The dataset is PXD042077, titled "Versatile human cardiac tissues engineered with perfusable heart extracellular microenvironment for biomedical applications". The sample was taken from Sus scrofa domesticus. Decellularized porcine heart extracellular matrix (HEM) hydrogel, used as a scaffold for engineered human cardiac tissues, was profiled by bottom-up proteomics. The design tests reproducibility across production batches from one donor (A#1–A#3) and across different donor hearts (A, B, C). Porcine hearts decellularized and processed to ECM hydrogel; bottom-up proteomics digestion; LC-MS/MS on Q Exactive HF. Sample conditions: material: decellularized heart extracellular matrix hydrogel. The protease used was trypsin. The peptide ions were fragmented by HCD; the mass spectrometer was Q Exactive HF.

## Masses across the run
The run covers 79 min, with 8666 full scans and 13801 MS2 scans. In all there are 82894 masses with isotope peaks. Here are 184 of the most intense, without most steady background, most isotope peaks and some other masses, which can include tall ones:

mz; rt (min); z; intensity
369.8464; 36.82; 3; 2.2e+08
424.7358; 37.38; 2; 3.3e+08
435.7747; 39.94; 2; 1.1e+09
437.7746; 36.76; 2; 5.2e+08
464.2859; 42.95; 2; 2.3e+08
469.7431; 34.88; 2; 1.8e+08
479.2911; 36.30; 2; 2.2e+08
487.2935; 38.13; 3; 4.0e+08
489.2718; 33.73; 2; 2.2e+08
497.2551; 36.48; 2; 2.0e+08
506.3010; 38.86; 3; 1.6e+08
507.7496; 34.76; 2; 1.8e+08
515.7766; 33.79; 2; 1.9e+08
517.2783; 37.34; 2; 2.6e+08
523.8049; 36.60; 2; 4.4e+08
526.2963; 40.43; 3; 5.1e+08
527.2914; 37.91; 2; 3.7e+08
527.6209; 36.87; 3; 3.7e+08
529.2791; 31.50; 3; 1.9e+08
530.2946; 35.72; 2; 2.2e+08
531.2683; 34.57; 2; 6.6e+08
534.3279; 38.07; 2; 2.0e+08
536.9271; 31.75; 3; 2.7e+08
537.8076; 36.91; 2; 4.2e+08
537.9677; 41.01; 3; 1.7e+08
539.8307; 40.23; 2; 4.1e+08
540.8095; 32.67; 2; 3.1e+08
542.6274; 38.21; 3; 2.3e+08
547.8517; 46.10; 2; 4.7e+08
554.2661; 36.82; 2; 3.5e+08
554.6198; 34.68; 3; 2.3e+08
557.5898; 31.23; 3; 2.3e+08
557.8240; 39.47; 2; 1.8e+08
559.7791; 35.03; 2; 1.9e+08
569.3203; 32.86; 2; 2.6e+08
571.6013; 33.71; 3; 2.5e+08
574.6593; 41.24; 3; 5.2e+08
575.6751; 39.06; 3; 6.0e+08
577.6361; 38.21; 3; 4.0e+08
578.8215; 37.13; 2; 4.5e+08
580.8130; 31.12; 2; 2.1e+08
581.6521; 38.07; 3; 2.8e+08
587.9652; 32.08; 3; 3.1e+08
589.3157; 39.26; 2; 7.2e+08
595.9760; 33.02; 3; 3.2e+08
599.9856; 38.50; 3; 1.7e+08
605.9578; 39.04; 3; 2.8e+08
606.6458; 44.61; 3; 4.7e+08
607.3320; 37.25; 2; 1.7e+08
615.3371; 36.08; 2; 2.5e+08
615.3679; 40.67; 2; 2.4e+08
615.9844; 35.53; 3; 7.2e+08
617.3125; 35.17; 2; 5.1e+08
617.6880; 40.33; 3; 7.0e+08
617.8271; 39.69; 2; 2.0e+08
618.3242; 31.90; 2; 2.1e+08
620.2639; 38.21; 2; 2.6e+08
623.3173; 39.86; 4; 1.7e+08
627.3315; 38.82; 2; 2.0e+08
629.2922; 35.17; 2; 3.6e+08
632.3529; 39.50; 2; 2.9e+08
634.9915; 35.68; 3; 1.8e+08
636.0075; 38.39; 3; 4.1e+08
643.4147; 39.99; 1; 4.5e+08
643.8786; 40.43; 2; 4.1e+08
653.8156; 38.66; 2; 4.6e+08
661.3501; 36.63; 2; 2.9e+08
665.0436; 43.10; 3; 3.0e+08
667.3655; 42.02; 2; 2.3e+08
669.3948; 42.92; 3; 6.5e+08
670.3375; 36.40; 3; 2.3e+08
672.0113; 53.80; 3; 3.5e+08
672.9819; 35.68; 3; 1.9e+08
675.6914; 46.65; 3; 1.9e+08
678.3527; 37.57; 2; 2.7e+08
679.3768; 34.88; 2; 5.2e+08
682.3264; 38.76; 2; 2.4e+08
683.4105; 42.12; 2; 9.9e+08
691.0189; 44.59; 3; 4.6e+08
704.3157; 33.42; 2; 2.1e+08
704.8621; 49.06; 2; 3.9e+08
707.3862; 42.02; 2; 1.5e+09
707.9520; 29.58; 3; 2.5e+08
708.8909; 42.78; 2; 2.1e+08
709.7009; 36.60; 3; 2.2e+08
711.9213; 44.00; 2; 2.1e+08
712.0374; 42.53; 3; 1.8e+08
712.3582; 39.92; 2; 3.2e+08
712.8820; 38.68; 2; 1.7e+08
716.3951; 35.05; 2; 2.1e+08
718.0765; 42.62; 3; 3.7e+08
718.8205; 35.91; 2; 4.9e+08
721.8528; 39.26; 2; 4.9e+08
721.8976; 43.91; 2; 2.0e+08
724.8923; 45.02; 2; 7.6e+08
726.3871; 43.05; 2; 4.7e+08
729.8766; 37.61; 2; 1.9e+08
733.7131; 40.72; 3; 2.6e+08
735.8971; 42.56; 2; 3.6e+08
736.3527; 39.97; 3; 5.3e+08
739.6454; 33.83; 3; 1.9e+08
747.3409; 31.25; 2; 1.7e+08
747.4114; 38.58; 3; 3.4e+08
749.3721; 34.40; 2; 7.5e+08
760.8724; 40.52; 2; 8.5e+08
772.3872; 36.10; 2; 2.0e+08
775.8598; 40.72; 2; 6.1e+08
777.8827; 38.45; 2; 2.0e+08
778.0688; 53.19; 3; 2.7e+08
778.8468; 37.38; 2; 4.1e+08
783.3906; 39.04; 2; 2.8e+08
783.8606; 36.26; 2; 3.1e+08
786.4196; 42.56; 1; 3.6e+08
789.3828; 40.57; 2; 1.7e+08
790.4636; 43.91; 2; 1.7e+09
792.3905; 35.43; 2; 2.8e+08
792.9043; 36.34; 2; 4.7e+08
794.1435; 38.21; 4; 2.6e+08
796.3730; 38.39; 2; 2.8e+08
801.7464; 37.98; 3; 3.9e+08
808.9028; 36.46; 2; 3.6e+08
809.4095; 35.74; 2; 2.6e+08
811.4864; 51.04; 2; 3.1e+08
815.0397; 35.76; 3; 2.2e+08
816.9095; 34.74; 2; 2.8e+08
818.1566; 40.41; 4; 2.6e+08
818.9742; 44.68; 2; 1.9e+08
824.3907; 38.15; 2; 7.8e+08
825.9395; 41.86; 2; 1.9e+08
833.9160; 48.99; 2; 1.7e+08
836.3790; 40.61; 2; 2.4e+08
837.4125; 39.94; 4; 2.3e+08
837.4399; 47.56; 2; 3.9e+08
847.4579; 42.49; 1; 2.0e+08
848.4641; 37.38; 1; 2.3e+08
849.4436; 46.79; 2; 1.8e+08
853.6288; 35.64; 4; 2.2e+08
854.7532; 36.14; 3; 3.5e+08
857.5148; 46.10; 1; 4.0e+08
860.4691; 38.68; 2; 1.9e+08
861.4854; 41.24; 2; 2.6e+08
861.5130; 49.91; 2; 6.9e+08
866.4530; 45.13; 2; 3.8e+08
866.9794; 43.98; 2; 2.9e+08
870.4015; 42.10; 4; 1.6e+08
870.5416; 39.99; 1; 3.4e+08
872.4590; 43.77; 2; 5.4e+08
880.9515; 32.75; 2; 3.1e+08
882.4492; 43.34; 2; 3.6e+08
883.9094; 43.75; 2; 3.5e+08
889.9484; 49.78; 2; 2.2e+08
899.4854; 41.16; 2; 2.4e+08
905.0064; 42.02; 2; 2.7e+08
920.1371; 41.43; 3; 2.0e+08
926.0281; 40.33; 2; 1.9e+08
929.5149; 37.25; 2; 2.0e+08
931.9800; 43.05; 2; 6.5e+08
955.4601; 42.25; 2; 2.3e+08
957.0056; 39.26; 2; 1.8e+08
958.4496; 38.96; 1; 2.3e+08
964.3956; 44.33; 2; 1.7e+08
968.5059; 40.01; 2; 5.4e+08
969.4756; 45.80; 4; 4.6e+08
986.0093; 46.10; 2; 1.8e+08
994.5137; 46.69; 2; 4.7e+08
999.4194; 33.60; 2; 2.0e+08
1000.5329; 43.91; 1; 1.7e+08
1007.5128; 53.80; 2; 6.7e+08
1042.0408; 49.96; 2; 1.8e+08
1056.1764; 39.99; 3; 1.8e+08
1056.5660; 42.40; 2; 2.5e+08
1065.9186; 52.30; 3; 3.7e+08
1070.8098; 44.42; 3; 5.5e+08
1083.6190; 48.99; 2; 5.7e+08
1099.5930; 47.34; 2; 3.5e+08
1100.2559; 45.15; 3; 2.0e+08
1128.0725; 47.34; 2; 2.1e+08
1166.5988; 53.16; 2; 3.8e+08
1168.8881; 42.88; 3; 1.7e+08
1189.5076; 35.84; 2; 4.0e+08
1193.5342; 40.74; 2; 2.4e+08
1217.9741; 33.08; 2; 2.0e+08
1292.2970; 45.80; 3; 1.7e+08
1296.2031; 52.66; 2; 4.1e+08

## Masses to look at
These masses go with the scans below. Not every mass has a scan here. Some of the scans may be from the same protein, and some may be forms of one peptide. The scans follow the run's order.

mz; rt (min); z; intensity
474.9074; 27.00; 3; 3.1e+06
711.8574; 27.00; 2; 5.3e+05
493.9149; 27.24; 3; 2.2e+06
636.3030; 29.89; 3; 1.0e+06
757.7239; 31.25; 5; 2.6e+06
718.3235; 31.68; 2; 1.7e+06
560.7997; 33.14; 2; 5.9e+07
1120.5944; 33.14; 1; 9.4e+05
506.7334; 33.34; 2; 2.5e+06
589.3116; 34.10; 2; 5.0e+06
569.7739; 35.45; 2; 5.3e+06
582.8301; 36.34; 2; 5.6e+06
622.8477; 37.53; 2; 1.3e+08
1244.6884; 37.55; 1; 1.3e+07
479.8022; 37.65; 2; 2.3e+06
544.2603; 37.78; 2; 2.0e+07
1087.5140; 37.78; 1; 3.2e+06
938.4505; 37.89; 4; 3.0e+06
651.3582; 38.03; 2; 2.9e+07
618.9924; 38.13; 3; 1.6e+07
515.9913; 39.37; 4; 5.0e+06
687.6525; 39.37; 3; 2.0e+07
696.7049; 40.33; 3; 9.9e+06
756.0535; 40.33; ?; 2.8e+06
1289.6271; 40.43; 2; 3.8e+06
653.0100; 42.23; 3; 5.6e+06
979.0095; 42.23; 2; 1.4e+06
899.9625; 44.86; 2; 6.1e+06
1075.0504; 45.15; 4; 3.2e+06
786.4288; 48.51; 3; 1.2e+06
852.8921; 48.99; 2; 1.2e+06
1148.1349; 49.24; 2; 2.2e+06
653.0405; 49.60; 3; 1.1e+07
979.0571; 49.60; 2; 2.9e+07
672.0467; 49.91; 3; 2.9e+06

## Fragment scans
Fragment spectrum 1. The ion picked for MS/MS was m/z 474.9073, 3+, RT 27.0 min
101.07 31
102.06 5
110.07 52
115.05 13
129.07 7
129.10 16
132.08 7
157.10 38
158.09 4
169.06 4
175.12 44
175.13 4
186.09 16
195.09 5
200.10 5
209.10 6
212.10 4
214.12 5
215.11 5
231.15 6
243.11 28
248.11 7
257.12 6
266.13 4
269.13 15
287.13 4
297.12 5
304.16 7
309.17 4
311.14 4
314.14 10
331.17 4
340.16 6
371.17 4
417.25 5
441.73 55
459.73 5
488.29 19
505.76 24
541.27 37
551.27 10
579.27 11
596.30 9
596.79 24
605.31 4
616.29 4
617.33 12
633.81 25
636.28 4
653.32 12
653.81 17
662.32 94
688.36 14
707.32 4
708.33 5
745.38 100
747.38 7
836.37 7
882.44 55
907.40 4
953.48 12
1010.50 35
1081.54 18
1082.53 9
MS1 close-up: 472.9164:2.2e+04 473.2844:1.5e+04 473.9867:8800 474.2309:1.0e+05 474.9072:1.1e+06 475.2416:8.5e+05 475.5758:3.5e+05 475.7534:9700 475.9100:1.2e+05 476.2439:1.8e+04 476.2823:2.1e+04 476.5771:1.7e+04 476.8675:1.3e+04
Candidate: VGGQAGAHGAEALER
How sure: 99%
Other contenders: none close
Source protein: Hemoglobin subunit alpha (HBA, P01965) (or a close relative)
Peaks accounted for: 101.07 immonium Q | 102.06 immonium E | 110.07 immonium H | 115.05 internal GG | 129.07 internal AG | 129.10 a2 | 157.10 b2 | 158.09 y1-NH3 | 175.12 y1 | 186.09 internal GQ | 195.09 internal HG | 200.10 internal QA | 209.10 internal AH | 214.12 b3 | 243.11 internal GGQ | 257.12 internal GQA | 266.13 internal GAH | 287.13 y2-NH3 | 304.16 y2 | 309.17 y5++ | 314.14 internal GGQA | 417.25 y3 | 441.73 y8++ | 488.29 y4 | 505.76 y10++ | 541.27 b7 | 596.30 y12-H2O++ | 596.79 y12-NH3++ | 605.31 y12++ | 616.29 b14-NH3++ | 617.33 y5 | 633.81 y13++ | 653.32 y14-H2O++ | 653.81 y14-NH3++ | 662.32 y14++ | 688.36 y6 | 745.38 y7 | 882.44 y8 | 953.48 y9 | 1010.50 y10 | 1081.54 y11

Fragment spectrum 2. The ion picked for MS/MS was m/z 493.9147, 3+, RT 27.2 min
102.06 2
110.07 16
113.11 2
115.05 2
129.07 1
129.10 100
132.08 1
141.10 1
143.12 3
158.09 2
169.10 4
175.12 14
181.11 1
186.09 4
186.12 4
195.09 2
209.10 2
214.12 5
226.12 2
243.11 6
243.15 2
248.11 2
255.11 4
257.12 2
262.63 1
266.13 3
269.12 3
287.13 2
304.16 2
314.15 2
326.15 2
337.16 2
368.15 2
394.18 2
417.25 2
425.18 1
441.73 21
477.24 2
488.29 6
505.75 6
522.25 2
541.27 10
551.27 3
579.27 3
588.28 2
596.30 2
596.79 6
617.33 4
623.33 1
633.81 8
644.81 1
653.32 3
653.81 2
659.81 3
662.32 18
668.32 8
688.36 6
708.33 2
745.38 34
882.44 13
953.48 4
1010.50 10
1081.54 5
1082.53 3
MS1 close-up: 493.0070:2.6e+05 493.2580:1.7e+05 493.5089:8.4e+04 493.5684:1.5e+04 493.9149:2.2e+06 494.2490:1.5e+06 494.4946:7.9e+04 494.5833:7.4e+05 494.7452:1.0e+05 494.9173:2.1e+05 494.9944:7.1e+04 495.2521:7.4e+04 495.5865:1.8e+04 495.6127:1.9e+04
Compared with scan 1, this peptide measures about 57.02 Da heavier. Shared peaks include that scan's y8, y8++, y9, y10, y10++, y11, y13++ and y14++. Shifted by that mass: that scan's b2 to 214.12.
Candidate: (+57.02)-VGGQAGAHGAEALER
How sure: 70%
Other contenders: none close
Source protein: Hemoglobin subunit alpha (HBA, P01965) (or a close relative), if the peptide is right
Peaks accounted for: 102.06 immonium E | 110.07 immonium H | 115.05 internal GG | 129.07 internal AG | 129.10 a1 | 158.09 y1-NH3 | 175.12 y1 | 181.11 internal AH-CO | 186.09 internal GQ | 186.12 a2 | 195.09 internal HG | 209.10 internal AH | 214.12 b2 | 243.11 internal GGQ | 243.15 a3 | 257.12 internal GQA | 266.13 internal GAH | 287.13 y2-NH3 | 304.16 y2 | 314.15 internal GGQA | 337.16 internal AGAH | 417.25 y3 | 441.73 y8++ | 477.24 y9++ | 488.29 y4 | 505.75 y10++ | 541.27 y11++ | 596.30 y12-H2O++ | 596.79 y12-NH3++ | 617.33 y5 | 633.81 y13++ | 653.81 y14-NH3++ | 662.32 y14++ | 688.36 y6 | 745.38 y7 | 882.44 y8 | 953.48 y9 | 1010.50 y10 | 1081.54 y11

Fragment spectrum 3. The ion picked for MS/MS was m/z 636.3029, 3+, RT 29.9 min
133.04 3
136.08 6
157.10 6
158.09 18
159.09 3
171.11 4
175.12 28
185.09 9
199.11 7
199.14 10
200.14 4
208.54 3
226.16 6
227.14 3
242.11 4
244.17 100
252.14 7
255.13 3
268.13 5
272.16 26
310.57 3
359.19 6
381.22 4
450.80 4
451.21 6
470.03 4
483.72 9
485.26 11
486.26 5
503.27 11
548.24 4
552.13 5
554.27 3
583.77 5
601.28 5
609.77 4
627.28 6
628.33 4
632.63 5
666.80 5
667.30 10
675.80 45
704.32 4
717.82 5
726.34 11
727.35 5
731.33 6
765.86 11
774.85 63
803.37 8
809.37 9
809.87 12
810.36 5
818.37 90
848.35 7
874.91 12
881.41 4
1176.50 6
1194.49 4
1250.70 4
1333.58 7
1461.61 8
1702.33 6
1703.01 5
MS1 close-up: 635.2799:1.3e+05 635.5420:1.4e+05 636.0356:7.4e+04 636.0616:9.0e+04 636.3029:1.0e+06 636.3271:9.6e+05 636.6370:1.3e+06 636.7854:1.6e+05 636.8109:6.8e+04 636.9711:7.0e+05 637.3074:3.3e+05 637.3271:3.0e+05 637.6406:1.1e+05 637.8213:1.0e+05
Candidate: (+57.02)-TLSPTPSAEGYQDGRDR
How sure: 80%
Other contenders: none close
Source protein: Actin binding LIM protein 1 (A0A8D1MYB8), if the peptide is right
Peaks accounted for: 136.08 immonium Y | 157.10 internal SP-CO | 158.09 y1-NH3 | 171.11 internal PT-CO | 175.12 y1 | 185.09 internal SP | 199.11 internal PT | 244.17 a2 | 252.14 y4++ | 272.16 b2 | 359.19 b3 | 483.72 y8++ | 485.26 y4-H2O | 503.27 y4 | 548.24 y9++ | 583.77 y10++ | 601.28 y5-NH3 | 627.28 y11++ | 666.80 y12-H2O++ | 667.30 y12-NH3++ | 675.80 y12++ | 717.82 y13-NH3++ | 726.34 y13++ | 765.86 y14-H2O++ | 774.85 y14++ | 809.37 b15++ | 809.87 b15++ M+1 | 818.37 y15++ | 874.91 y16++ | 1333.58 y12-NH3

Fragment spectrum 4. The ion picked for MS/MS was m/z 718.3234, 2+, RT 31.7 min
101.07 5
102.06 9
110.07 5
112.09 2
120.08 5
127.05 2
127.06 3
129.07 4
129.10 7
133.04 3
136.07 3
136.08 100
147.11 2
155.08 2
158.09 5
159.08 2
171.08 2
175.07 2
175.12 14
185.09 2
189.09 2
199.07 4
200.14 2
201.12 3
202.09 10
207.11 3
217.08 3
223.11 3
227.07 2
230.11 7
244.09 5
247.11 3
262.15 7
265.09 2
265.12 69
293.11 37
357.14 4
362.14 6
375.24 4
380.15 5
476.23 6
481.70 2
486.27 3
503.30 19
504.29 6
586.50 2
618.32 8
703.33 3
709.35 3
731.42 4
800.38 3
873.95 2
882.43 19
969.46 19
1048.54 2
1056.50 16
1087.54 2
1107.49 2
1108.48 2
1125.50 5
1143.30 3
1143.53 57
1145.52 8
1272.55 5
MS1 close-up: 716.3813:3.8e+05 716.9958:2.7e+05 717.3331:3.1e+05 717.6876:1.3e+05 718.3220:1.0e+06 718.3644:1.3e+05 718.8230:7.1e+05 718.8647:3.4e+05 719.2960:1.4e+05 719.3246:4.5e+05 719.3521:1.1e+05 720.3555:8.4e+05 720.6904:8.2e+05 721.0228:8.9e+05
Candidate: YESSSYTDQLSR
How sure: 99%
Other contenders: none close
Source protein: Zona occludens protein 1 (TJP1, A0A8D0VFE9)
Peaks accounted for: 101.07 immonium Q | 102.06 immonium E | 112.09 immonium R-NH3 | 136.08 immonium Y | 158.09 y1-NH3 | 175.07 internal SS | 175.12 y1 | 189.09 internal ES-CO | 199.07 internal ES-H2O | 201.12 internal LS | 217.08 internal ES | 244.09 internal DQ | 262.15 y2 | 265.12 a2 | 293.11 b2 | 362.14 b3-H2O | 375.24 y3 | 380.15 b3 | 476.23 y8-H2O++ | 486.27 y4-NH3 | 503.30 y4 | 618.32 y5 | 882.43 y7 | 969.46 y8 | 1056.50 y9 | 1143.53 y10

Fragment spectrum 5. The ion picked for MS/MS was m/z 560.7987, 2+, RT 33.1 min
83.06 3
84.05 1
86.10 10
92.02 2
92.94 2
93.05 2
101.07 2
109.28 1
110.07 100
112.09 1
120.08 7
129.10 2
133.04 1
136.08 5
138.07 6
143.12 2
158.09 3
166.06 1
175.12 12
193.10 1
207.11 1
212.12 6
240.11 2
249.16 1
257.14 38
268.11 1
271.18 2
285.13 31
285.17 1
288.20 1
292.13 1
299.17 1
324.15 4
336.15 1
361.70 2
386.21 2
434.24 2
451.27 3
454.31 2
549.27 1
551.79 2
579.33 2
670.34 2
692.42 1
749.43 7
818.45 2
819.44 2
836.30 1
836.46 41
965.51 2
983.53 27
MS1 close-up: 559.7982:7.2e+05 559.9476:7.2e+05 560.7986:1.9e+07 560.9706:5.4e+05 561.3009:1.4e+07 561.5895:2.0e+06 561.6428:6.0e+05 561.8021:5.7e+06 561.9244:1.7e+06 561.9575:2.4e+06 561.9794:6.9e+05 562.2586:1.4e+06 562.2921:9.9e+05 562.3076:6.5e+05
Candidate: HFSGLQYLR
How sure: 99%
Other contenders: none close
Source protein: Lumican (LUM, A0A8D1H059)
Peaks accounted for: 84.05 immonium Q-NH3 | 86.10 immonium L/I | 101.07 immonium Q | 110.07 immonium H | 112.09 immonium R-NH3 | 120.08 immonium F | 136.08 immonium Y | 158.09 y1-NH3 | 175.12 y1 | 257.14 a2 | 271.18 y2-NH3 | 285.13 b2 | 288.20 y2 | 292.13 internal QY | 299.17 internal GLQ | 386.21 internal SGLQ | 434.24 y3-NH3 | 451.27 y3 | 551.79 precursor-H2O++ | 579.33 y4 | 670.34 b6 | 692.42 y5 | 749.43 y6 | 818.45 y7-H2O | 819.44 y7-NH3 | 836.46 y7 | 983.53 y8

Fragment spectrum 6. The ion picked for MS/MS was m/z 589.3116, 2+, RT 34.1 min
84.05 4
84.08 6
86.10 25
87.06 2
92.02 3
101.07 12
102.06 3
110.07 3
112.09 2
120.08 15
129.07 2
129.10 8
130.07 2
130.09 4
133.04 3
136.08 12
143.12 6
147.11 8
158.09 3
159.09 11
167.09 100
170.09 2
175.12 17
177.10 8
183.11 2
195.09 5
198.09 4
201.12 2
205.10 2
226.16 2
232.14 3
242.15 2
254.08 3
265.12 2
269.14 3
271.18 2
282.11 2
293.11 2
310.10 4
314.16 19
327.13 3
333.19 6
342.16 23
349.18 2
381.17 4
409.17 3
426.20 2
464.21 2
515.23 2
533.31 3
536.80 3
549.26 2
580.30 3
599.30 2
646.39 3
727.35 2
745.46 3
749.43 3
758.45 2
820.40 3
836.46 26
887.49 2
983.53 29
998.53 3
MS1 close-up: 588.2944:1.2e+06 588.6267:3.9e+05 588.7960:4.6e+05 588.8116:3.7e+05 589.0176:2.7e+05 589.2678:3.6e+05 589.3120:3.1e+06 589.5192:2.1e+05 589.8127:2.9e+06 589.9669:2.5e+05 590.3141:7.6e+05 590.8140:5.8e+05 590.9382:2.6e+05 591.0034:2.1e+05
Against scan 5, the neutral mass is about 57.03 Da heavier. Recurring here: that scan's y1, y6, y7 and y8. Shifted by that mass: scan 5's b2 to 342.16, b6 to 727.35.
Candidate: H(+57.02)FSGLQYLR
How sure: 55%
Other contenders: (+57.02)-HFSGLQYLR (confidence 35%)
Source protein: Lumican (LUM, A0A8D1H059)
Peaks accounted for, assuming the first: 84.05 immonium Q-NH3 | 86.10 immonium L/I | 101.07 immonium Q | 110.07 immonium H | 112.09 immonium R-NH3 | 120.08 immonium F | 136.08 immonium Y | 158.09 y1-NH3 | 167.09 a1 | 175.12 y1 | 242.15 internal LQ | 271.18 y2-NH3 | 314.16 a2 | 342.16 b2 | 580.30 precursor-H2O++ | 599.30 b5 | 727.35 b6 | 749.43 y6 | 836.46 y7 | 983.53 y8

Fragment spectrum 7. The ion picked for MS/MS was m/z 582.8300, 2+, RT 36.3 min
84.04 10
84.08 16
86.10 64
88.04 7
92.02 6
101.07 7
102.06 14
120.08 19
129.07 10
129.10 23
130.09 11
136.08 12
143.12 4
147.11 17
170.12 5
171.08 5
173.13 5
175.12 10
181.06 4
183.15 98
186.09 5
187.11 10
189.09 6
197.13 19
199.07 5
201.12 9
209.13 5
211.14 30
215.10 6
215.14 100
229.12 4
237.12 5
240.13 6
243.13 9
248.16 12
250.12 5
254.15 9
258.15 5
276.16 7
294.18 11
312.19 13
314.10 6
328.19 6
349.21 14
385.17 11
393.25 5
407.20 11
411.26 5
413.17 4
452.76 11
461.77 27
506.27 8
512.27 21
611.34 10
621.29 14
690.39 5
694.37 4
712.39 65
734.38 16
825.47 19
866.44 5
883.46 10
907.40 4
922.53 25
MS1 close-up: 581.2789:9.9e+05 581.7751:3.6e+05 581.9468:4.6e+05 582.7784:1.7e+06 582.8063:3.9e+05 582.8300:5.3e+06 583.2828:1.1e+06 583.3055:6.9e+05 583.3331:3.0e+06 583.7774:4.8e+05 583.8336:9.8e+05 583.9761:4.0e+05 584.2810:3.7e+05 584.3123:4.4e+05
Candidate: EIPITVYTTK
How sure: 99%
Other contenders: none close
Source protein: Periostin (POSTN, A0A8D1DPX1)
Peaks accounted for: 84.04 immonium E-H2O | 84.08 immonium K-NH3 | 86.10 immonium L/I | 102.06 a1 | 129.10 y1-H2O | 130.09 y1-NH3 | 136.08 immonium Y | 147.11 y1 | 173.13 internal TV-CO | 183.15 internal IP-CO | 201.12 internal TV | 211.14 internal IP | 215.14 a2 | 243.13 b2 | 248.16 y2 | 312.19 a3 | 349.21 y3 | 411.26 internal PITV | 452.76 y8-H2O++ | 461.77 y8++ | 512.27 y4 | 611.34 y5 | 694.37 y6-H2O | 712.39 y6 | 825.47 y7 | 922.53 y8

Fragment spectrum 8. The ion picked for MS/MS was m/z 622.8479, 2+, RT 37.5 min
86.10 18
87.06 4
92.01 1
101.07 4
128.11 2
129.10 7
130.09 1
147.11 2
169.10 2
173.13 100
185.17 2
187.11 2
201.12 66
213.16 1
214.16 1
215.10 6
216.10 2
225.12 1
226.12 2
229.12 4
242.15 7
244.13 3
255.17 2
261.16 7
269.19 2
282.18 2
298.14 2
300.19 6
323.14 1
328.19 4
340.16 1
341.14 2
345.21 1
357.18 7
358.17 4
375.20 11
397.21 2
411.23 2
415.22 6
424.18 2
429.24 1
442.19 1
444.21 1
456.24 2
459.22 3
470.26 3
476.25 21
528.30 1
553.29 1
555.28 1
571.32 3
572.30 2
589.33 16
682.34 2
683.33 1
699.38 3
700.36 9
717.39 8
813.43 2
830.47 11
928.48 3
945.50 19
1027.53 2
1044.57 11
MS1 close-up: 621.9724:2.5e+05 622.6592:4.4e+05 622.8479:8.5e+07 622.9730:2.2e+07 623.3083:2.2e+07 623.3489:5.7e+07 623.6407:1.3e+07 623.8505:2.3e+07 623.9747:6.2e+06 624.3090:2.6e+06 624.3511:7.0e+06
Candidate: SLVDLQLTNNK
How sure: 99%
Other contenders: none close
Source protein: Lumican (LUM, A0A8D1H059)
Peaks accounted for: 86.10 immonium L/I | 87.06 immonium N | 101.07 immonium Q | 129.10 y1-H2O | 130.09 y1-NH3 | 147.11 y1 | 173.13 a2 | 185.17 internal LV-CO | 187.11 internal VD-CO | 201.12 b2 | 213.16 internal LV | 214.16 internal LQ-CO | 215.10 internal VD | 216.10 internal TN | 229.12 internal DL | 242.15 internal LQ | 244.13 y2-NH3 | 261.16 y2 | 282.18 b3-H2O | 300.19 b3 | 328.19 internal LVD | 357.18 internal DLQ | 358.17 y3-NH3 | 375.20 y3 | 397.21 b4-H2O | 415.22 b4 | 456.24 internal VDLQ | 459.22 y4-NH3 | 470.26 internal DLQL | 476.25 y4 | 528.30 b5 | 571.32 y5-H2O | 572.30 y5-NH3 | 589.33 y5 | 699.38 y6-H2O | 700.36 y6-NH3 | 717.39 y6 | 830.47 y7 | 928.48 y8-NH3 | 945.50 y8 | 1044.57 y9

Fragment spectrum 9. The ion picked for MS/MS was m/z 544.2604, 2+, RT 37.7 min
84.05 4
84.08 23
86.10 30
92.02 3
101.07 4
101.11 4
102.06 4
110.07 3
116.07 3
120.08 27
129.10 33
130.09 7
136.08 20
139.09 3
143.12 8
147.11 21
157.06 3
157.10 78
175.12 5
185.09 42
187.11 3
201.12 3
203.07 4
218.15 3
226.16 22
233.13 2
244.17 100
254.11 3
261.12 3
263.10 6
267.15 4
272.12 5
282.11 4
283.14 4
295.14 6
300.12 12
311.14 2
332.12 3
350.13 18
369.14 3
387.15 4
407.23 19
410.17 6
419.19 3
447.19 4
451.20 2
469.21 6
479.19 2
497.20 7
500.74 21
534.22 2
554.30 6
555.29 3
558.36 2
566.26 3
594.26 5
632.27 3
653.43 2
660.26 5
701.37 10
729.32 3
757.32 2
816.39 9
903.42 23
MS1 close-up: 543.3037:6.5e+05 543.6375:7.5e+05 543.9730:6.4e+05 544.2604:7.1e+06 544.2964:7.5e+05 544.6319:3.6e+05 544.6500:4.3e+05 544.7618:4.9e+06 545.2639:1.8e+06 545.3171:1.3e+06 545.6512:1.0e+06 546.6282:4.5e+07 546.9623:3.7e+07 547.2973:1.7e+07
Candidate: SPSDFFYPK
How sure: 99%
Other contenders: none close
Source protein: Actin binding LIM protein 1 (A0A8D1MYB8)
Peaks accounted for: 84.08 immonium K-NH3 | 101.11 immonium K | 120.08 immonium F | 129.10 y1-H2O | 130.09 y1-NH3 | 136.08 immonium Y | 147.11 y1 | 157.10 a2 | 185.09 b2 | 203.07 internal SD | 226.16 y2-H2O | 233.13 internal YP-CO | 244.17 y2 | 254.11 b3-H2O | 261.12 internal YP | 263.10 internal DF | 267.15 internal FF-CO | 272.12 b3 | 282.11 internal PSD-H2O | 283.14 internal FY-CO | 295.14 internal FF | 300.12 internal PSD | 311.14 internal FY | 332.12 internal SDF-H2O | 350.13 internal SDF | 369.14 b4-H2O | 387.15 b4 | 407.23 y3 | 410.17 internal DFF | 447.19 internal PSDF | 497.20 internal SDFF | 500.74 y8++ | 534.22 b5 | 554.30 y4 | 594.26 internal PSDFF | 701.37 y5 | 757.32 internal PSDFFY | 816.39 y6 | 903.42 y7

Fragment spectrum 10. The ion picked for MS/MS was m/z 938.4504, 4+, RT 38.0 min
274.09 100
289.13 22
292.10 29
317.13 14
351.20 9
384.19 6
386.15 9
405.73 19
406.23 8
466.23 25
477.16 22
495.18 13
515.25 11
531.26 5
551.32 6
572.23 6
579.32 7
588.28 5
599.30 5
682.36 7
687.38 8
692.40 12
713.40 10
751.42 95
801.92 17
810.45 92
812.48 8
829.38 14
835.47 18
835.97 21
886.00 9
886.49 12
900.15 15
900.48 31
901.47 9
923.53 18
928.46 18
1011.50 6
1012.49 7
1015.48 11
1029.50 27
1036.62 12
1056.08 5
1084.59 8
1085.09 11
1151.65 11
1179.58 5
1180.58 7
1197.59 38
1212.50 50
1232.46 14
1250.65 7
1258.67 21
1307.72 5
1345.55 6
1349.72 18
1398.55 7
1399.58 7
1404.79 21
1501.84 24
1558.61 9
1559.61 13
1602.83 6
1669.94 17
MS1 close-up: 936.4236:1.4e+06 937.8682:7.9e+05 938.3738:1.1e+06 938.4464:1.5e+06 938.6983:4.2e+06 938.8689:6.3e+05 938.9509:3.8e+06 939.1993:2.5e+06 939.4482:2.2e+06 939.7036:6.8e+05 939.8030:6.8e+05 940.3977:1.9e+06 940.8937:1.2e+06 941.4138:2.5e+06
Candidate: no confident match

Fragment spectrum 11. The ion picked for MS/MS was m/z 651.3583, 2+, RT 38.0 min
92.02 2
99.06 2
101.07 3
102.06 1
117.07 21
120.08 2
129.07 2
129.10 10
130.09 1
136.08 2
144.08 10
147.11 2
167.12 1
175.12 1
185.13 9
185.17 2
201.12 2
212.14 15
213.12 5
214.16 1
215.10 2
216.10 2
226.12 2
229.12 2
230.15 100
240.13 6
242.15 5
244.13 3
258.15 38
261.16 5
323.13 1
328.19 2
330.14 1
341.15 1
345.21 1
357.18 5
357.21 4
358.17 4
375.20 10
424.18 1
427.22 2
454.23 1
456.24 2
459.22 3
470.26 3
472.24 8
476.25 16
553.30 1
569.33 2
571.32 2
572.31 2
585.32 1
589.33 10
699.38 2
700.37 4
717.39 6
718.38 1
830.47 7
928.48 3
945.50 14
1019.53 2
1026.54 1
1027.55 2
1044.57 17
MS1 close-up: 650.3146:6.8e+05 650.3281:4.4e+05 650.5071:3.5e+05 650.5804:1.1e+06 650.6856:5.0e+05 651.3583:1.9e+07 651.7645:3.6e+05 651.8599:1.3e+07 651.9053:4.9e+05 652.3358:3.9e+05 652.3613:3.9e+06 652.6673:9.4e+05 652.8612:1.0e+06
Relative to scan 8, this peptide measures about 57.02 Da heavier. Recurring here: that scan's y2, y3, y4, y5, y6, y7, y8 and y9. Shifted by that mass: that scan's b2 to 258.15, b3 to 357.21, b4 to 472.24, b5 to 585.32.
Candidate: (+57.02)-SLVDLQLTNNK
How sure: 65%
Other contenders: none close
Source protein: Lumican (LUM, A0A8D1H059), if the peptide is right
Peaks accounted for: 101.07 immonium Q | 117.07 a1 | 129.10 y1-H2O | 130.09 y1-NH3 | 147.11 y1 | 201.12 internal DL-CO | 214.16 internal LQ-CO | 215.10 internal VD | 216.10 internal TN | 229.12 internal DL | 230.15 a2 | 240.13 b2-H2O | 242.15 internal LQ | 244.13 y2-NH3 | 258.15 b2 | 261.16 y2 | 328.19 internal LVD | 330.14 internal TNN | 357.18 internal DLQ | 357.21 b3 | 358.17 y3-NH3 | 375.20 y3 | 454.23 b4-H2O | 456.24 internal VDLQ | 459.22 y4-NH3 | 470.26 internal DLQL | 472.24 b4 | 476.25 y4 | 571.32 y5-H2O | 572.31 y5-NH3 | 585.32 b5 | 589.33 y5 | 699.38 y6-H2O | 700.37 y6-NH3 | 717.39 y6 | 830.47 y7 | 928.48 y8-NH3 | 945.50 y8 | 1027.55 y9-NH3 | 1044.57 y9

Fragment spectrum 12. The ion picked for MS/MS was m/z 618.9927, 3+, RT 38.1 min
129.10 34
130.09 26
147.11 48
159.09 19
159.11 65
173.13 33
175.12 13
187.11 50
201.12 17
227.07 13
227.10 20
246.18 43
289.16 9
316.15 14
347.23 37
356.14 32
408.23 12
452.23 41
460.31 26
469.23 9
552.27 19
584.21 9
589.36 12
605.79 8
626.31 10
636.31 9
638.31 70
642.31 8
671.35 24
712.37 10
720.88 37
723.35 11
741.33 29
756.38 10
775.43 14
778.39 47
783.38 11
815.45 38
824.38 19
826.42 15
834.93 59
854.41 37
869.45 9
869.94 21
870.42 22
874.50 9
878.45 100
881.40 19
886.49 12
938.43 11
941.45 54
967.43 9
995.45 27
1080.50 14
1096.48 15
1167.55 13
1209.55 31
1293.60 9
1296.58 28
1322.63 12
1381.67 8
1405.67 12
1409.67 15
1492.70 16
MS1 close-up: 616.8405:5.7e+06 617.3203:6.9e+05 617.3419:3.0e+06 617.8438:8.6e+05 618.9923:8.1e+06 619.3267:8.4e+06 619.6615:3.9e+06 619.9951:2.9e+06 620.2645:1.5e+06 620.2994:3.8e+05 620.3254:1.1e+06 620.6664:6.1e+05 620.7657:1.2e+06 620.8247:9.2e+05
Candidate: VSLDVNH(+57.02)FAPEELTVK
How sure: 70%
Other contenders: none close
Source protein: Heat shock protein beta-1 (HSPB1, Q5S1U1), if the peptide is right
Peaks accounted for: 129.10 y1-H2O | 130.09 y1-NH3 | 147.11 y1 | 159.11 a2 | 173.13 internal SL-CO | 187.11 b2 | 201.12 internal SL | 227.10 internal PE | 246.18 y2 | 316.15 internal SLD | 347.23 y3 | 356.14 internal PEE | 408.23 y7++ | 460.31 y4 | 469.23 internal PEEL | 589.36 y5 | 671.35 y11++ | 712.37 y12-NH3++ | 720.88 y12++ | 778.39 y13++ | 815.45 y7 | 826.42 y14-NH3++ | 834.93 y14++ | 869.94 y15-NH3++ | 878.45 y15++ | 886.49 y8

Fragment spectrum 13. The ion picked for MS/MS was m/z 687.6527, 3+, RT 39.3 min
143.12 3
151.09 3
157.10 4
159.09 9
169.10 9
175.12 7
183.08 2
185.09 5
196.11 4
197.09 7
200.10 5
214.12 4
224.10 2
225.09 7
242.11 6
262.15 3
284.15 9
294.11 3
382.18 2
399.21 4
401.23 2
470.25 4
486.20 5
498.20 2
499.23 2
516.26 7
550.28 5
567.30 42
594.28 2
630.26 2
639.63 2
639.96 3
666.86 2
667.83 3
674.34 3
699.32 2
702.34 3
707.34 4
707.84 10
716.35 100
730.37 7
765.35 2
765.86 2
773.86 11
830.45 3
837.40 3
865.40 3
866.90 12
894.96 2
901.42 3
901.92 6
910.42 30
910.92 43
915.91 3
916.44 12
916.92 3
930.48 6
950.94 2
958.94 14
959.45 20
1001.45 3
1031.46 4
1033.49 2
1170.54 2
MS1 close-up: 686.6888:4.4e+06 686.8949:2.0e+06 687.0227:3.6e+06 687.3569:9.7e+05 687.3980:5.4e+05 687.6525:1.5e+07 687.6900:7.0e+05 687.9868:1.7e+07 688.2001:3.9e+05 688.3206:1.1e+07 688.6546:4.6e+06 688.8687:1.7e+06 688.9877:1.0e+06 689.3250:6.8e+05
Candidate: (+57.02)-SPSWDPFRDWYPAHSR
How sure: 90%
Other contenders: none close
Source protein: Heat shock protein beta-1 (HSPB1, Q5S1U1)
Peaks accounted for: 157.10 internal PS-CO | 159.09 immonium W | 169.10 internal PA | 175.12 y1 | 185.09 internal PS | 214.12 a2 | 224.10 b2-H2O | 242.11 b2 | 262.15 y2 | 284.15 y5++ | 382.18 y3-NH3 | 399.21 y3 | 401.23 internal PFR | 470.25 y4 | 486.20 internal PSWD | 516.26 internal DPFR | 550.28 y5-NH3 | 567.30 y5 | 630.26 b5 | 639.63 y15+++ | 639.96 y15+++ M+1 | 667.83 y10++ | 702.34 internal PFRDW | 707.34 y11-H2O++ | 707.84 y11-NH3++ | 716.35 y11++ | 730.37 y6 | 765.35 y12-NH3++ | 765.86 y12-NH3++ M+1 | 773.86 y12++ | 865.40 internal PFRDWY | 866.90 y13++ | 901.42 y14-H2O++ | 901.92 y14-NH3++ | 910.42 y14++ | 910.92 y14++ M+1 | 916.44 y7 | 958.94 y15++ | 959.45 y15++ M+1 | 1031.46 y8 | 1170.54 y9-NH3

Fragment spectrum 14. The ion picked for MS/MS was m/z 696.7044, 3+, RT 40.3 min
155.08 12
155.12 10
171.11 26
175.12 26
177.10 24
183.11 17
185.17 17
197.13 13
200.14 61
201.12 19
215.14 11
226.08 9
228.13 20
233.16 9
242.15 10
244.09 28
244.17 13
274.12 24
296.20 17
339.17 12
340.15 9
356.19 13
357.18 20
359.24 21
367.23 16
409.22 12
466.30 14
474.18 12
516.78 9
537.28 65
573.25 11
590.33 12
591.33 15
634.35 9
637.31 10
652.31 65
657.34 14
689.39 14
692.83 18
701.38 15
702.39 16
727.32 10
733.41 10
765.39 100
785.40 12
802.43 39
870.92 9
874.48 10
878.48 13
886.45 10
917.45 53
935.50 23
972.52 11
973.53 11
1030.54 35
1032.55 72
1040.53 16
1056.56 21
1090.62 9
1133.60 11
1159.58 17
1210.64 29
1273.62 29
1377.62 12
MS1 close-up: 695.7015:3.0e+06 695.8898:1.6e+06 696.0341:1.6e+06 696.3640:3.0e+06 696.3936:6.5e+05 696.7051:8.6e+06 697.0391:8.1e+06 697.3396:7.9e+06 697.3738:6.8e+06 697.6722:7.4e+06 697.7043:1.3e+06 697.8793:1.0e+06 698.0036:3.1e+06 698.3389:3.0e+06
Candidate: AVLTVVKDDDPGILDQFSR
How sure: 99%
Other contenders: none close
Source protein: PALM2-AKAP2 fusion (PALM2AKAP2, A0A8D0S1X6)
Peaks accounted for: 171.11 b2 | 175.12 y1 | 357.18 internal LDQ | 367.23 b4-H2O | 409.22 y3 | 466.30 b5-H2O | 474.18 internal KDDD | 516.78 y9++ | 537.28 y4 | 652.31 y5 | 765.39 y6 | 878.48 y7 | 935.50 y8 | 1032.55 y9 | 1056.56 b10 | 1210.64 b12 | 1377.62 y12

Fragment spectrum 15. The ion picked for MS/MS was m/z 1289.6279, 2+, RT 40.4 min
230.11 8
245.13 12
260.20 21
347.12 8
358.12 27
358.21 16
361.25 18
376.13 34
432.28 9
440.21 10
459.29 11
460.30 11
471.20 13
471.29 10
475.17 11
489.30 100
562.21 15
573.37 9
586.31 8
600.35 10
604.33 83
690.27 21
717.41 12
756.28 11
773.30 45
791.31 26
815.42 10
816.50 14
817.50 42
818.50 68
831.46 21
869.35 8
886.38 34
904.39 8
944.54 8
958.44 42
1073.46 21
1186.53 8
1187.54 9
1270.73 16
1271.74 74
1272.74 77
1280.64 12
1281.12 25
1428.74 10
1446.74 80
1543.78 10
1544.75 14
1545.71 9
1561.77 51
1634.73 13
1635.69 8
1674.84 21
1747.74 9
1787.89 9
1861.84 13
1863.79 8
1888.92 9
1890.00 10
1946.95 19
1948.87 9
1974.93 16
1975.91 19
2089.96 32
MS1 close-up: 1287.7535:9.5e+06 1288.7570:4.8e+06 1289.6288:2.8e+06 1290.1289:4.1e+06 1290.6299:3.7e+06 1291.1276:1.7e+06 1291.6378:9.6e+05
Candidate: ILYVDLDLHHGDGVEDAFSFTSK
How sure: 60%
Other contenders: none close
Source protein: Histone deacetylase 8 (A0A480MIE7), if the peptide is right
Peaks accounted for: 471.29 b4-H2O | 489.30 b4 | 586.31 b5-H2O | 604.33 b5 | 717.41 b6 | 1187.54 y11 | 1280.64 precursor-H2O++ | 1281.12 precursor-NH3++ | 1861.84 y17 | 1974.93 y18 | 2089.96 y19

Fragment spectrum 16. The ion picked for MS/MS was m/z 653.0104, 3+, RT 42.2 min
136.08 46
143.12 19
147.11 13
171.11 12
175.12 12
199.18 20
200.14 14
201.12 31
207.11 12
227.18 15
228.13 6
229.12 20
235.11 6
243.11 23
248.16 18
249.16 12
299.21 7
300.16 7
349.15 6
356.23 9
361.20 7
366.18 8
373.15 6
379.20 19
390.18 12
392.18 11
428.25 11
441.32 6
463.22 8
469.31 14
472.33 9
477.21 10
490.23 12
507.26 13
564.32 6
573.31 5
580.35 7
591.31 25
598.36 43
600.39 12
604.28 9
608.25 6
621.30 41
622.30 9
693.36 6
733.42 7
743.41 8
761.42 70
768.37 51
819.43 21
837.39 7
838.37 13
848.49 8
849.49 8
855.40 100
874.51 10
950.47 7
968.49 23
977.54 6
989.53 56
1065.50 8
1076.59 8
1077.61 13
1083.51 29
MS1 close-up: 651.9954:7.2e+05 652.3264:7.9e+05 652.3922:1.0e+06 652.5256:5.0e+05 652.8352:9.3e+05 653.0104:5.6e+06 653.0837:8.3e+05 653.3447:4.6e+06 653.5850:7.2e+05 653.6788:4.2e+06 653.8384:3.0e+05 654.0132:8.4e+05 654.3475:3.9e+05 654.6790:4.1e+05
Candidate: GLKGLEYLDLSFNQMTK
How sure: 99%
Other contenders: none close
Source protein: Lumican (LUM, A0A8D1H059)
Peaks accounted for: 136.08 immonium Y | 143.12 a2 | 147.11 y1 | 171.11 b2 | 201.12 internal LS | 207.11 internal SF-CO | 229.12 internal LD | 235.11 internal SF | 243.11 internal NQ | 248.16 y2 | 299.21 b3 | 300.16 internal GLE | 349.15 internal SFN | 356.23 b4 | 379.20 y3 | 390.18 internal FNQ | 392.18 internal YLD | 428.25 internal KGLE | 441.32 a5 | 463.22 internal GLEY | 469.31 b5 | 477.21 internal SFNQ | 490.23 y4-NH3 | 507.26 y4 | 580.35 b6-H2O | 598.36 b6 | 604.28 y5-NH3 | 621.30 y5 | 733.42 a7 | 743.41 b7-H2O | 761.42 b7 | 768.37 y6 | 837.39 y7-H2O | 838.37 y7-NH3 | 855.40 y7 | 874.51 b8 | 950.47 y8-H2O | 968.49 y8 | 989.53 b9 | 1065.50 y9-H2O | 1083.51 y9

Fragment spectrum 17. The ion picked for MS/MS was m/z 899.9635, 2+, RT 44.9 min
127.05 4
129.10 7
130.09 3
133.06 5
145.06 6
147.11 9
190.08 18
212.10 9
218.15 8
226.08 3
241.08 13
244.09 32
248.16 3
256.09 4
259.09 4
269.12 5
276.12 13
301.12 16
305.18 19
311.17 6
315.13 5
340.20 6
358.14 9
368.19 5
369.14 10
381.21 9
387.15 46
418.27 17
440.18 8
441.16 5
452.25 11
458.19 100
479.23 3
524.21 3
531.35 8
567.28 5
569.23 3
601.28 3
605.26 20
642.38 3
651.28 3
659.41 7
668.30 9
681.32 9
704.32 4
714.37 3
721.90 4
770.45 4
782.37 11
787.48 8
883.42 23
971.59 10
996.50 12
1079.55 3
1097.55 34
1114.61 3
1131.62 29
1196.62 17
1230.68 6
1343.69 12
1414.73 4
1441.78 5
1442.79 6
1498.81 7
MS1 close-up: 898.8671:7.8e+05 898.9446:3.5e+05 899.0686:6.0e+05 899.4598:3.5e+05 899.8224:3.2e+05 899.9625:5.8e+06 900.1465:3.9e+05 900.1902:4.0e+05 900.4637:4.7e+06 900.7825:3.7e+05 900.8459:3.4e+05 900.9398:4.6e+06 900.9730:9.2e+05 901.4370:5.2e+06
Candidate: (+57.02)-DQGPNVC(+57.02)ALQQILGTK
How sure: 70%
Other contenders: none close
Source protein: Periostin (POSTN, A0A8D1DPX1), if the peptide is right
Peaks accounted for: 129.10 y1-H2O | 130.09 y1-NH3 | 145.06 a1 | 147.11 y1 | 248.16 y2 | 269.12 internal GPN | 301.12 b2 | 305.18 y3 | 311.17 internal PNV | 358.14 b3 | 368.19 internal GPNV | 418.27 y4 | 531.35 y5 | 569.23 b5 | 642.38 y6-NH3 | 651.28 b6-NH3 | 659.41 y6 | 668.30 b6 | 770.45 y7-NH3 | 787.48 y7 | 971.59 y9 | 1131.62 y10 | 1230.68 y11 | 1441.78 y13 | 1442.79 y13 M+1 | 1498.81 y14

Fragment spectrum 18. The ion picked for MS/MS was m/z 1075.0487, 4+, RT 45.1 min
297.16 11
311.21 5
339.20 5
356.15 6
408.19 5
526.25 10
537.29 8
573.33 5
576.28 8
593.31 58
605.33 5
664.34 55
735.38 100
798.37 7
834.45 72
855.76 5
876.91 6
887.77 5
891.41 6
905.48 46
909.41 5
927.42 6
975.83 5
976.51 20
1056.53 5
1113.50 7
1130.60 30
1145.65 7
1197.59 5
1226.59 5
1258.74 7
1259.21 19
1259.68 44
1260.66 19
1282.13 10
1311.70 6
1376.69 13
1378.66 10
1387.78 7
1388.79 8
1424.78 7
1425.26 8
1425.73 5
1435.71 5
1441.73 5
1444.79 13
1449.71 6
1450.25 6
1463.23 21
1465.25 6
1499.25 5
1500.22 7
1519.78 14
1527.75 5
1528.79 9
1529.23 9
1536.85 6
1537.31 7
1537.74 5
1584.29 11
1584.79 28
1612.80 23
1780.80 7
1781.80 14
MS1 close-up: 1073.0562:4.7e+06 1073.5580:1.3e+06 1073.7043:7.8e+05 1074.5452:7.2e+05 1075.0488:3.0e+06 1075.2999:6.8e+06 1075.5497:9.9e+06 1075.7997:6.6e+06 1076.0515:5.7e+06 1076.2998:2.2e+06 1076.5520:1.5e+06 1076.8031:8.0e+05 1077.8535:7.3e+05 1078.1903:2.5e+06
Candidate: (+57.02)-LPEEWSQWLSHSGWPGYVRPLPPPAIEGPAAVAAPAYSR
How sure: 15%
Other contenders: LPE(+57.02)EWSQWLSHSGWPGYVRPLPPPAIEGPAAVAAPAYSR (confidence 5%); LPEE(+57.02)WSQWLSHSGWPGYVRPLPPPAIEGPAAVAAPAYSR (confidence 5%)
Source protein: Heat shock protein beta-1 (HSPB1, Q5S1U1), if the peptide is right
Peaks accounted for, assuming the first: 297.16 y5++ | 339.20 internal PAAV | 356.15 internal PEE | 408.19 y3-NH3 | 526.25 b4 | 537.29 y11++ | 576.28 y5-NH3 | 593.31 y5 | 605.33 internal PPPAIE | 664.34 y6 | 735.38 y7 | 834.45 y8 | 905.48 y9 | 909.41 b7-H2O | 927.42 b7 | 975.83 b25+++ | 1056.53 b27+++ | 1113.50 b8 | 1130.60 y12 | 1226.59 b9 | 1282.13 b21++ | 1463.23 b25++ | 1519.78 b26++ | 1584.29 b27++ | 1584.79 b27++ M+1 | 1612.80 b28++ | 1780.80 b14 | 1781.80 b14 M+1

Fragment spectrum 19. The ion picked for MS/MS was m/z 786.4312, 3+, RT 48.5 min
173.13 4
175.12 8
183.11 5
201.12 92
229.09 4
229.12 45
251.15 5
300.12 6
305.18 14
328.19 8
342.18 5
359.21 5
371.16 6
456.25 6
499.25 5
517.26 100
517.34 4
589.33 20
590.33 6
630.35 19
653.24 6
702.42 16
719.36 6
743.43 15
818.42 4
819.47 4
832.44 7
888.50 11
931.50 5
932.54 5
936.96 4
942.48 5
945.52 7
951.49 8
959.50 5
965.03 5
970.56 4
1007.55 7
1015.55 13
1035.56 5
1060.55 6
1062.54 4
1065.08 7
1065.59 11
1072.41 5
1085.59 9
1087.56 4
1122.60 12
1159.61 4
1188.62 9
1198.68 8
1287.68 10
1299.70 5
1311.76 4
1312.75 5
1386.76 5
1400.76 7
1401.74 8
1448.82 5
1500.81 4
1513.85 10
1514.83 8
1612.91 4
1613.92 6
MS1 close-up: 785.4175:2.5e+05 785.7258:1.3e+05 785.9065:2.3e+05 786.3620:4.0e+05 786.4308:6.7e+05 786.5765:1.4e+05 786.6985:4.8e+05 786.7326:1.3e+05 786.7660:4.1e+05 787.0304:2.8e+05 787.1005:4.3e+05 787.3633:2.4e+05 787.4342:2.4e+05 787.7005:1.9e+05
Candidate: DIVTNN(-17.03)GVIHLIDQVLIPDSAK
How sure: 35%
Other contenders: DIVTN(-17.03)NGVIHLIDQVLIPDSAK (confidence 35%)
Source protein: Periostin (POSTN, A0A8D1DPX1), if the peptide is right
Peaks accounted for, assuming the first: 201.12 a2 | 229.12 b2 | 251.15 internal IH | 300.12 internal PDS | 305.18 y3 | 328.19 b3 | 371.16 internal PDSA | 456.25 internal IDQV | 499.25 y5-H2O | 517.26 y5 | 630.35 y6 | 743.43 y7 | 965.03 y18++ | 970.56 y9 | 1015.55 y19++ | 1065.08 y20++ | 1065.59 y20++ M+1 | 1085.59 y10 | 1159.61 b11 | 1198.68 y11 | 1311.76 y12 | 1448.82 y13

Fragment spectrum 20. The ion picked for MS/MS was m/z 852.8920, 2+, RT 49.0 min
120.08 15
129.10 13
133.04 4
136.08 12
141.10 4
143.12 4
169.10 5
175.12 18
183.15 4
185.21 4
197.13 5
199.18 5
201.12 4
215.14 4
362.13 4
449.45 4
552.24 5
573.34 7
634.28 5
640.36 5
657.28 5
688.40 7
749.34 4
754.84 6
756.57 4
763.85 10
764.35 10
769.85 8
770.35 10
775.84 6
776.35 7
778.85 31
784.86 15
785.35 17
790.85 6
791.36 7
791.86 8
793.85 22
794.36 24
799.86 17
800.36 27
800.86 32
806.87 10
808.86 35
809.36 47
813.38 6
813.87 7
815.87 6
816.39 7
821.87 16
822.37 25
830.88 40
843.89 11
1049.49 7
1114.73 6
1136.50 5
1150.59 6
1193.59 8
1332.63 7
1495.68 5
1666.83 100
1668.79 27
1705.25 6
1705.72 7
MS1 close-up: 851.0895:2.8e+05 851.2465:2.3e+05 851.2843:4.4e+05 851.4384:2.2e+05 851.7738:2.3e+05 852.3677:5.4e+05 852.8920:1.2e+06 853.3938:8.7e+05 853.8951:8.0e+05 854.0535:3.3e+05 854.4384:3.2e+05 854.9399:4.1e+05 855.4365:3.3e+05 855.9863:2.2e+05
Candidate: unknown

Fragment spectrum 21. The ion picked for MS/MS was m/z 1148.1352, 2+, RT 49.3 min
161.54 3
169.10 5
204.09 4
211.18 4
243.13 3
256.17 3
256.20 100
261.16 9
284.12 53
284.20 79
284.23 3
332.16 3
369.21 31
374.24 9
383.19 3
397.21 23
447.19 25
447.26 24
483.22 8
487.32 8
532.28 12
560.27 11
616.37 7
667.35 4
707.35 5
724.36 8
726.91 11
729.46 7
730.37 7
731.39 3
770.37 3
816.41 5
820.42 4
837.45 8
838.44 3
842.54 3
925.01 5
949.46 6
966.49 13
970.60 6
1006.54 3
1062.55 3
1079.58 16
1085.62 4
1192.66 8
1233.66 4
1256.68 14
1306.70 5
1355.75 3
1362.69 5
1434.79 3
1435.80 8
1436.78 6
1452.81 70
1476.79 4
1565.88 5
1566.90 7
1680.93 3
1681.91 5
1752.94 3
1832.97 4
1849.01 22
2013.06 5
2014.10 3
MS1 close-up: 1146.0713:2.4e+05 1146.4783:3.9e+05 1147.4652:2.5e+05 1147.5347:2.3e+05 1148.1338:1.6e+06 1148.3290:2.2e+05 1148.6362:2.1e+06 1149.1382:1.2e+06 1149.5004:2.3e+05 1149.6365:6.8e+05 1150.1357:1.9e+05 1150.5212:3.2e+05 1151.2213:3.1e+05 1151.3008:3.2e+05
Candidate: (+57.02)-LLYPADIPVGNDQLLEILNK
How sure: 70%
Other contenders: none close
Source protein: Periostin (POSTN, A0A8D1DPX1), if the peptide is right
Peaks accounted for: 169.10 internal PA | 243.13 internal LE | 256.20 a2 | 261.16 y2 | 284.12 internal PAD | 284.20 b2 | 332.16 internal YPA | 374.24 y3 | 397.21 internal PADI | 447.19 internal YPAD | 447.26 b3 | 483.22 internal PVGND | 487.32 y4 | 616.37 y5 | 726.91 y13++ | 729.46 y6 | 730.37 b6 | 842.54 y7 | 925.01 y17++ | 970.60 y8 | 1006.54 y18++ | 1085.62 y9 | 1256.68 y11 | 1355.75 y12 | 1434.79 y13-H2O | 1452.81 y13 | 1565.88 y14 | 1680.93 y15 | 1849.01 y17

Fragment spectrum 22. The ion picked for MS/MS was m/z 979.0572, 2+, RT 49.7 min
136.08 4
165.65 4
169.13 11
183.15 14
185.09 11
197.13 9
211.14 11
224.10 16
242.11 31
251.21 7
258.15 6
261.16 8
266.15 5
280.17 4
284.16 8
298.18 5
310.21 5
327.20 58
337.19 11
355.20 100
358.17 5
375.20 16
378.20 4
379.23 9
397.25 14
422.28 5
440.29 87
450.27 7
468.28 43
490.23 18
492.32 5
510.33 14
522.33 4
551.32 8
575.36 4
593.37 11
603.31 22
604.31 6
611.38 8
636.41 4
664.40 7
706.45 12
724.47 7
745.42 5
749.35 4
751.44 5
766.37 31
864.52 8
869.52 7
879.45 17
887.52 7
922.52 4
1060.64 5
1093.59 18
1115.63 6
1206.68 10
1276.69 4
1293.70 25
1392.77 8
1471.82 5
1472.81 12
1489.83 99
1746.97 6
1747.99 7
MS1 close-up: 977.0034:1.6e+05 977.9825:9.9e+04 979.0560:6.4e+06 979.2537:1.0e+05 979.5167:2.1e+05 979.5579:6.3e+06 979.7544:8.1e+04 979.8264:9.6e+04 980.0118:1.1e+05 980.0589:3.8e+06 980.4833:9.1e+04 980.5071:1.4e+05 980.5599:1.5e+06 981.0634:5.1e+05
Candidate: LPSGLPVSLLTLYLDNNK
How sure: 99%
Other contenders: none close
Source protein: Lumican (LUM, A0A8D1H059)
Peaks accounted for: 136.08 immonium Y | 169.13 internal PV-CO | 183.15 a2 | 185.09 internal PS | 197.13 internal PV | 211.14 b2 | 224.10 internal PSG-H2O | 242.11 internal PSG | 258.15 internal SGL | 261.16 y2 | 266.15 internal PVS-H2O | 280.17 b3-H2O | 284.16 internal PVS | 298.18 b3 | 310.21 internal LPV | 327.20 a4 | 337.19 b4-H2O | 355.20 b4 | 358.17 y3-NH3 | 375.20 y3 | 378.20 internal TLY | 397.25 internal LPVS | 440.29 a5 | 450.27 b5-H2O | 468.28 b5 | 490.23 y4 | 510.33 internal PVSLL | 551.32 internal PSGLPV | 603.31 y5 | 611.38 internal PVSLLT | 636.41 a7 | 664.40 b7 | 745.42 y13++ | 749.35 y6-NH3 | 751.44 b8 | 766.37 y6 | 864.52 b9 | 879.45 y7 | 922.52 y17++ | 1060.64 b11-H2O | 1093.59 y9 | 1206.68 y10 | 1293.70 y11 | 1392.77 y12 | 1471.82 y13-H2O | 1472.81 y13-NH3 | 1489.83 y13 | 1746.97 y16

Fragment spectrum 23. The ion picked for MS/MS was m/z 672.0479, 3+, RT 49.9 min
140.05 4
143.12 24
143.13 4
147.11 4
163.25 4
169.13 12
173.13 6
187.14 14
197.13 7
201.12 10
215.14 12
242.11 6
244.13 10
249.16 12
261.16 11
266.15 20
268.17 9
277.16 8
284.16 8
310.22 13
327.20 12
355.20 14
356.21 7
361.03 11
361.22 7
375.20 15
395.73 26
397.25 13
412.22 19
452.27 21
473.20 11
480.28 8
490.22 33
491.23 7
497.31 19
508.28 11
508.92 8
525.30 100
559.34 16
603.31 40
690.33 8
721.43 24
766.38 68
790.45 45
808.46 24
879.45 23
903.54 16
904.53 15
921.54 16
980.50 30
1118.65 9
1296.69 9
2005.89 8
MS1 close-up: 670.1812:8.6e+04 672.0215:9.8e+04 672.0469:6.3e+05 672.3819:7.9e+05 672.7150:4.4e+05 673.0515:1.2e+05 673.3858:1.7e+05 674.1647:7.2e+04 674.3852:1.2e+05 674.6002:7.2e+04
Compared with scan 22, the neutral mass is about 57.02 Da heavier. Recurring here: that scan's y2, y3, y4, y5, y6 and y7. Shifted by that mass: scan 22's b2 to 268.17, b3 to 355.20, b4 to 412.22, b5 to 525.30, b7 to 721.43.
Candidate: (+57.02)-LPSGLPVSLLTLYLDNNK
How sure: 75%
Other contenders: none close
Source protein: Lumican (LUM, A0A8D1H059), if the peptide is right
Peaks accounted for: 143.12 a1 | 147.11 y1 | 169.13 internal PV-CO | 173.13 internal SL-CO | 187.14 internal LT-CO | 197.13 internal PV | 201.12 internal SL | 215.14 internal LT | 242.11 internal PSG | 244.13 y2-NH3 | 249.16 internal LY-CO | 261.16 y2 | 266.15 internal PVS-H2O | 268.17 b2 | 277.16 internal LY | 284.16 internal PVS | 310.22 internal LPV | 327.20 a3 | 355.20 b3 | 375.20 y3 | 397.25 internal LPVS | 412.22 b4 | 473.20 y4-NH3 | 490.22 y4 | 497.31 a5 | 525.30 b5 | 603.31 y5 | 721.43 b7 | 766.38 y6 | 790.45 b8-H2O | 808.46 b8 | 879.45 y7 | 903.54 b9-H2O | 921.54 b9 | 980.50 y8

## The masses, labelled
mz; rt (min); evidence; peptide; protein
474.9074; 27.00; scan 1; VGGQAGAHGAEALER; HBA (or a close relative)
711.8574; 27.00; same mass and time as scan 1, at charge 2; VGGQAGAHGAEALER; HBA (or a close relative)
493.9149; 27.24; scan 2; (+57.02)-VGGQAGAHGAEALER (uncertain); HBA (or a close relative), if the peptide is right
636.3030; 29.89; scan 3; (+57.02)-TLSPTPSAEGYQDGRDR (uncertain); Actin binding LIM protein 1 (A0A8D1MYB8), if the peptide is right
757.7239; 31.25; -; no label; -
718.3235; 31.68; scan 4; YESSSYTDQLSR; TJP1
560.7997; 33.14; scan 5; HFSGLQYLR; LUM
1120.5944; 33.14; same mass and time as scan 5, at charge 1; HFSGLQYLR; LUM
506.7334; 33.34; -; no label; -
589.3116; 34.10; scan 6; H(+57.02)FSGLQYLR (site uncertain); LUM
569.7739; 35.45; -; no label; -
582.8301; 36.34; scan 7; EIPITVYTTK; POSTN
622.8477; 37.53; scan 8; SLVDLQLTNNK; LUM
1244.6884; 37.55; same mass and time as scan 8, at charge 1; SLVDLQLTNNK; LUM
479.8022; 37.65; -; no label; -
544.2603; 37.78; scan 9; SPSDFFYPK; Actin binding LIM protein 1 (A0A8D1MYB8)
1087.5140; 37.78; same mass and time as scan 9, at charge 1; SPSDFFYPK; Actin binding LIM protein 1 (A0A8D1MYB8)
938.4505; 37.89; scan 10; no label; -
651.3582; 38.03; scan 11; (+57.02)-SLVDLQLTNNK (uncertain); LUM, if the peptide is right
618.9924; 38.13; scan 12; VSLDVNH(+57.02)FAPEELTVK (uncertain); HSPB1, if the peptide is right
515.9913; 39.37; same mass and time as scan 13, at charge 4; (+57.02)-SPSWDPFRDWYPAHSR; HSPB1
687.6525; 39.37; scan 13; (+57.02)-SPSWDPFRDWYPAHSR; HSPB1
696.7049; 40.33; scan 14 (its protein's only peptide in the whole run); AVLTVVKDDDPGILDQFSR; PALM2AKAP2 (rests on one peptide)
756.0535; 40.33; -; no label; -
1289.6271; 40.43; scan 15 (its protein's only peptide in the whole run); ILYVDLDLHHGDGVEDAFSFTSK (uncertain); Histone deacetylase 8 (A0A480MIE7), if the peptide is right (rests on one peptide)
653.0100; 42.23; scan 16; GLKGLEYLDLSFNQMTK; LUM
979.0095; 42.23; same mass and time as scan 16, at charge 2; GLKGLEYLDLSFNQMTK; LUM
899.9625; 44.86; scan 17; (+57.02)-DQGPNVC(+57.02)ALQQILGTK (uncertain); POSTN, if the peptide is right
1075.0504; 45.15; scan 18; (+57.02)-LPEEWSQWLSHSGWPGYVRPLPPPAIEGPAAVAAPAYSR (only a guess); HSPB1, if the peptide is right
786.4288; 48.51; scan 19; DIVTNN(-17.03)GVIHLIDQVLIPDSAK (only a guess); POSTN, if the peptide is right
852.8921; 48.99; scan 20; no label; -
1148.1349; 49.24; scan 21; (+57.02)-LLYPADIPVGNDQLLEILNK (uncertain); POSTN, if the peptide is right
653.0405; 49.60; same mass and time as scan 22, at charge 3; LPSGLPVSLLTLYLDNNK; LUM
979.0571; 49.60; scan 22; LPSGLPVSLLTLYLDNNK; LUM
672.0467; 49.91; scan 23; (+57.02)-LPSGLPVSLLTLYLDNNK (uncertain); LUM, if the peptide is right

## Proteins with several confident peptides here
- Scans 5, 6, 8, 16 and 22: 4 peptides of Lumican (LUM, A0A8D1H059). These scans cover residues 150-160, 194-228 and 239-247 of its 350 residues. Scans 11 and 23 may belong here too.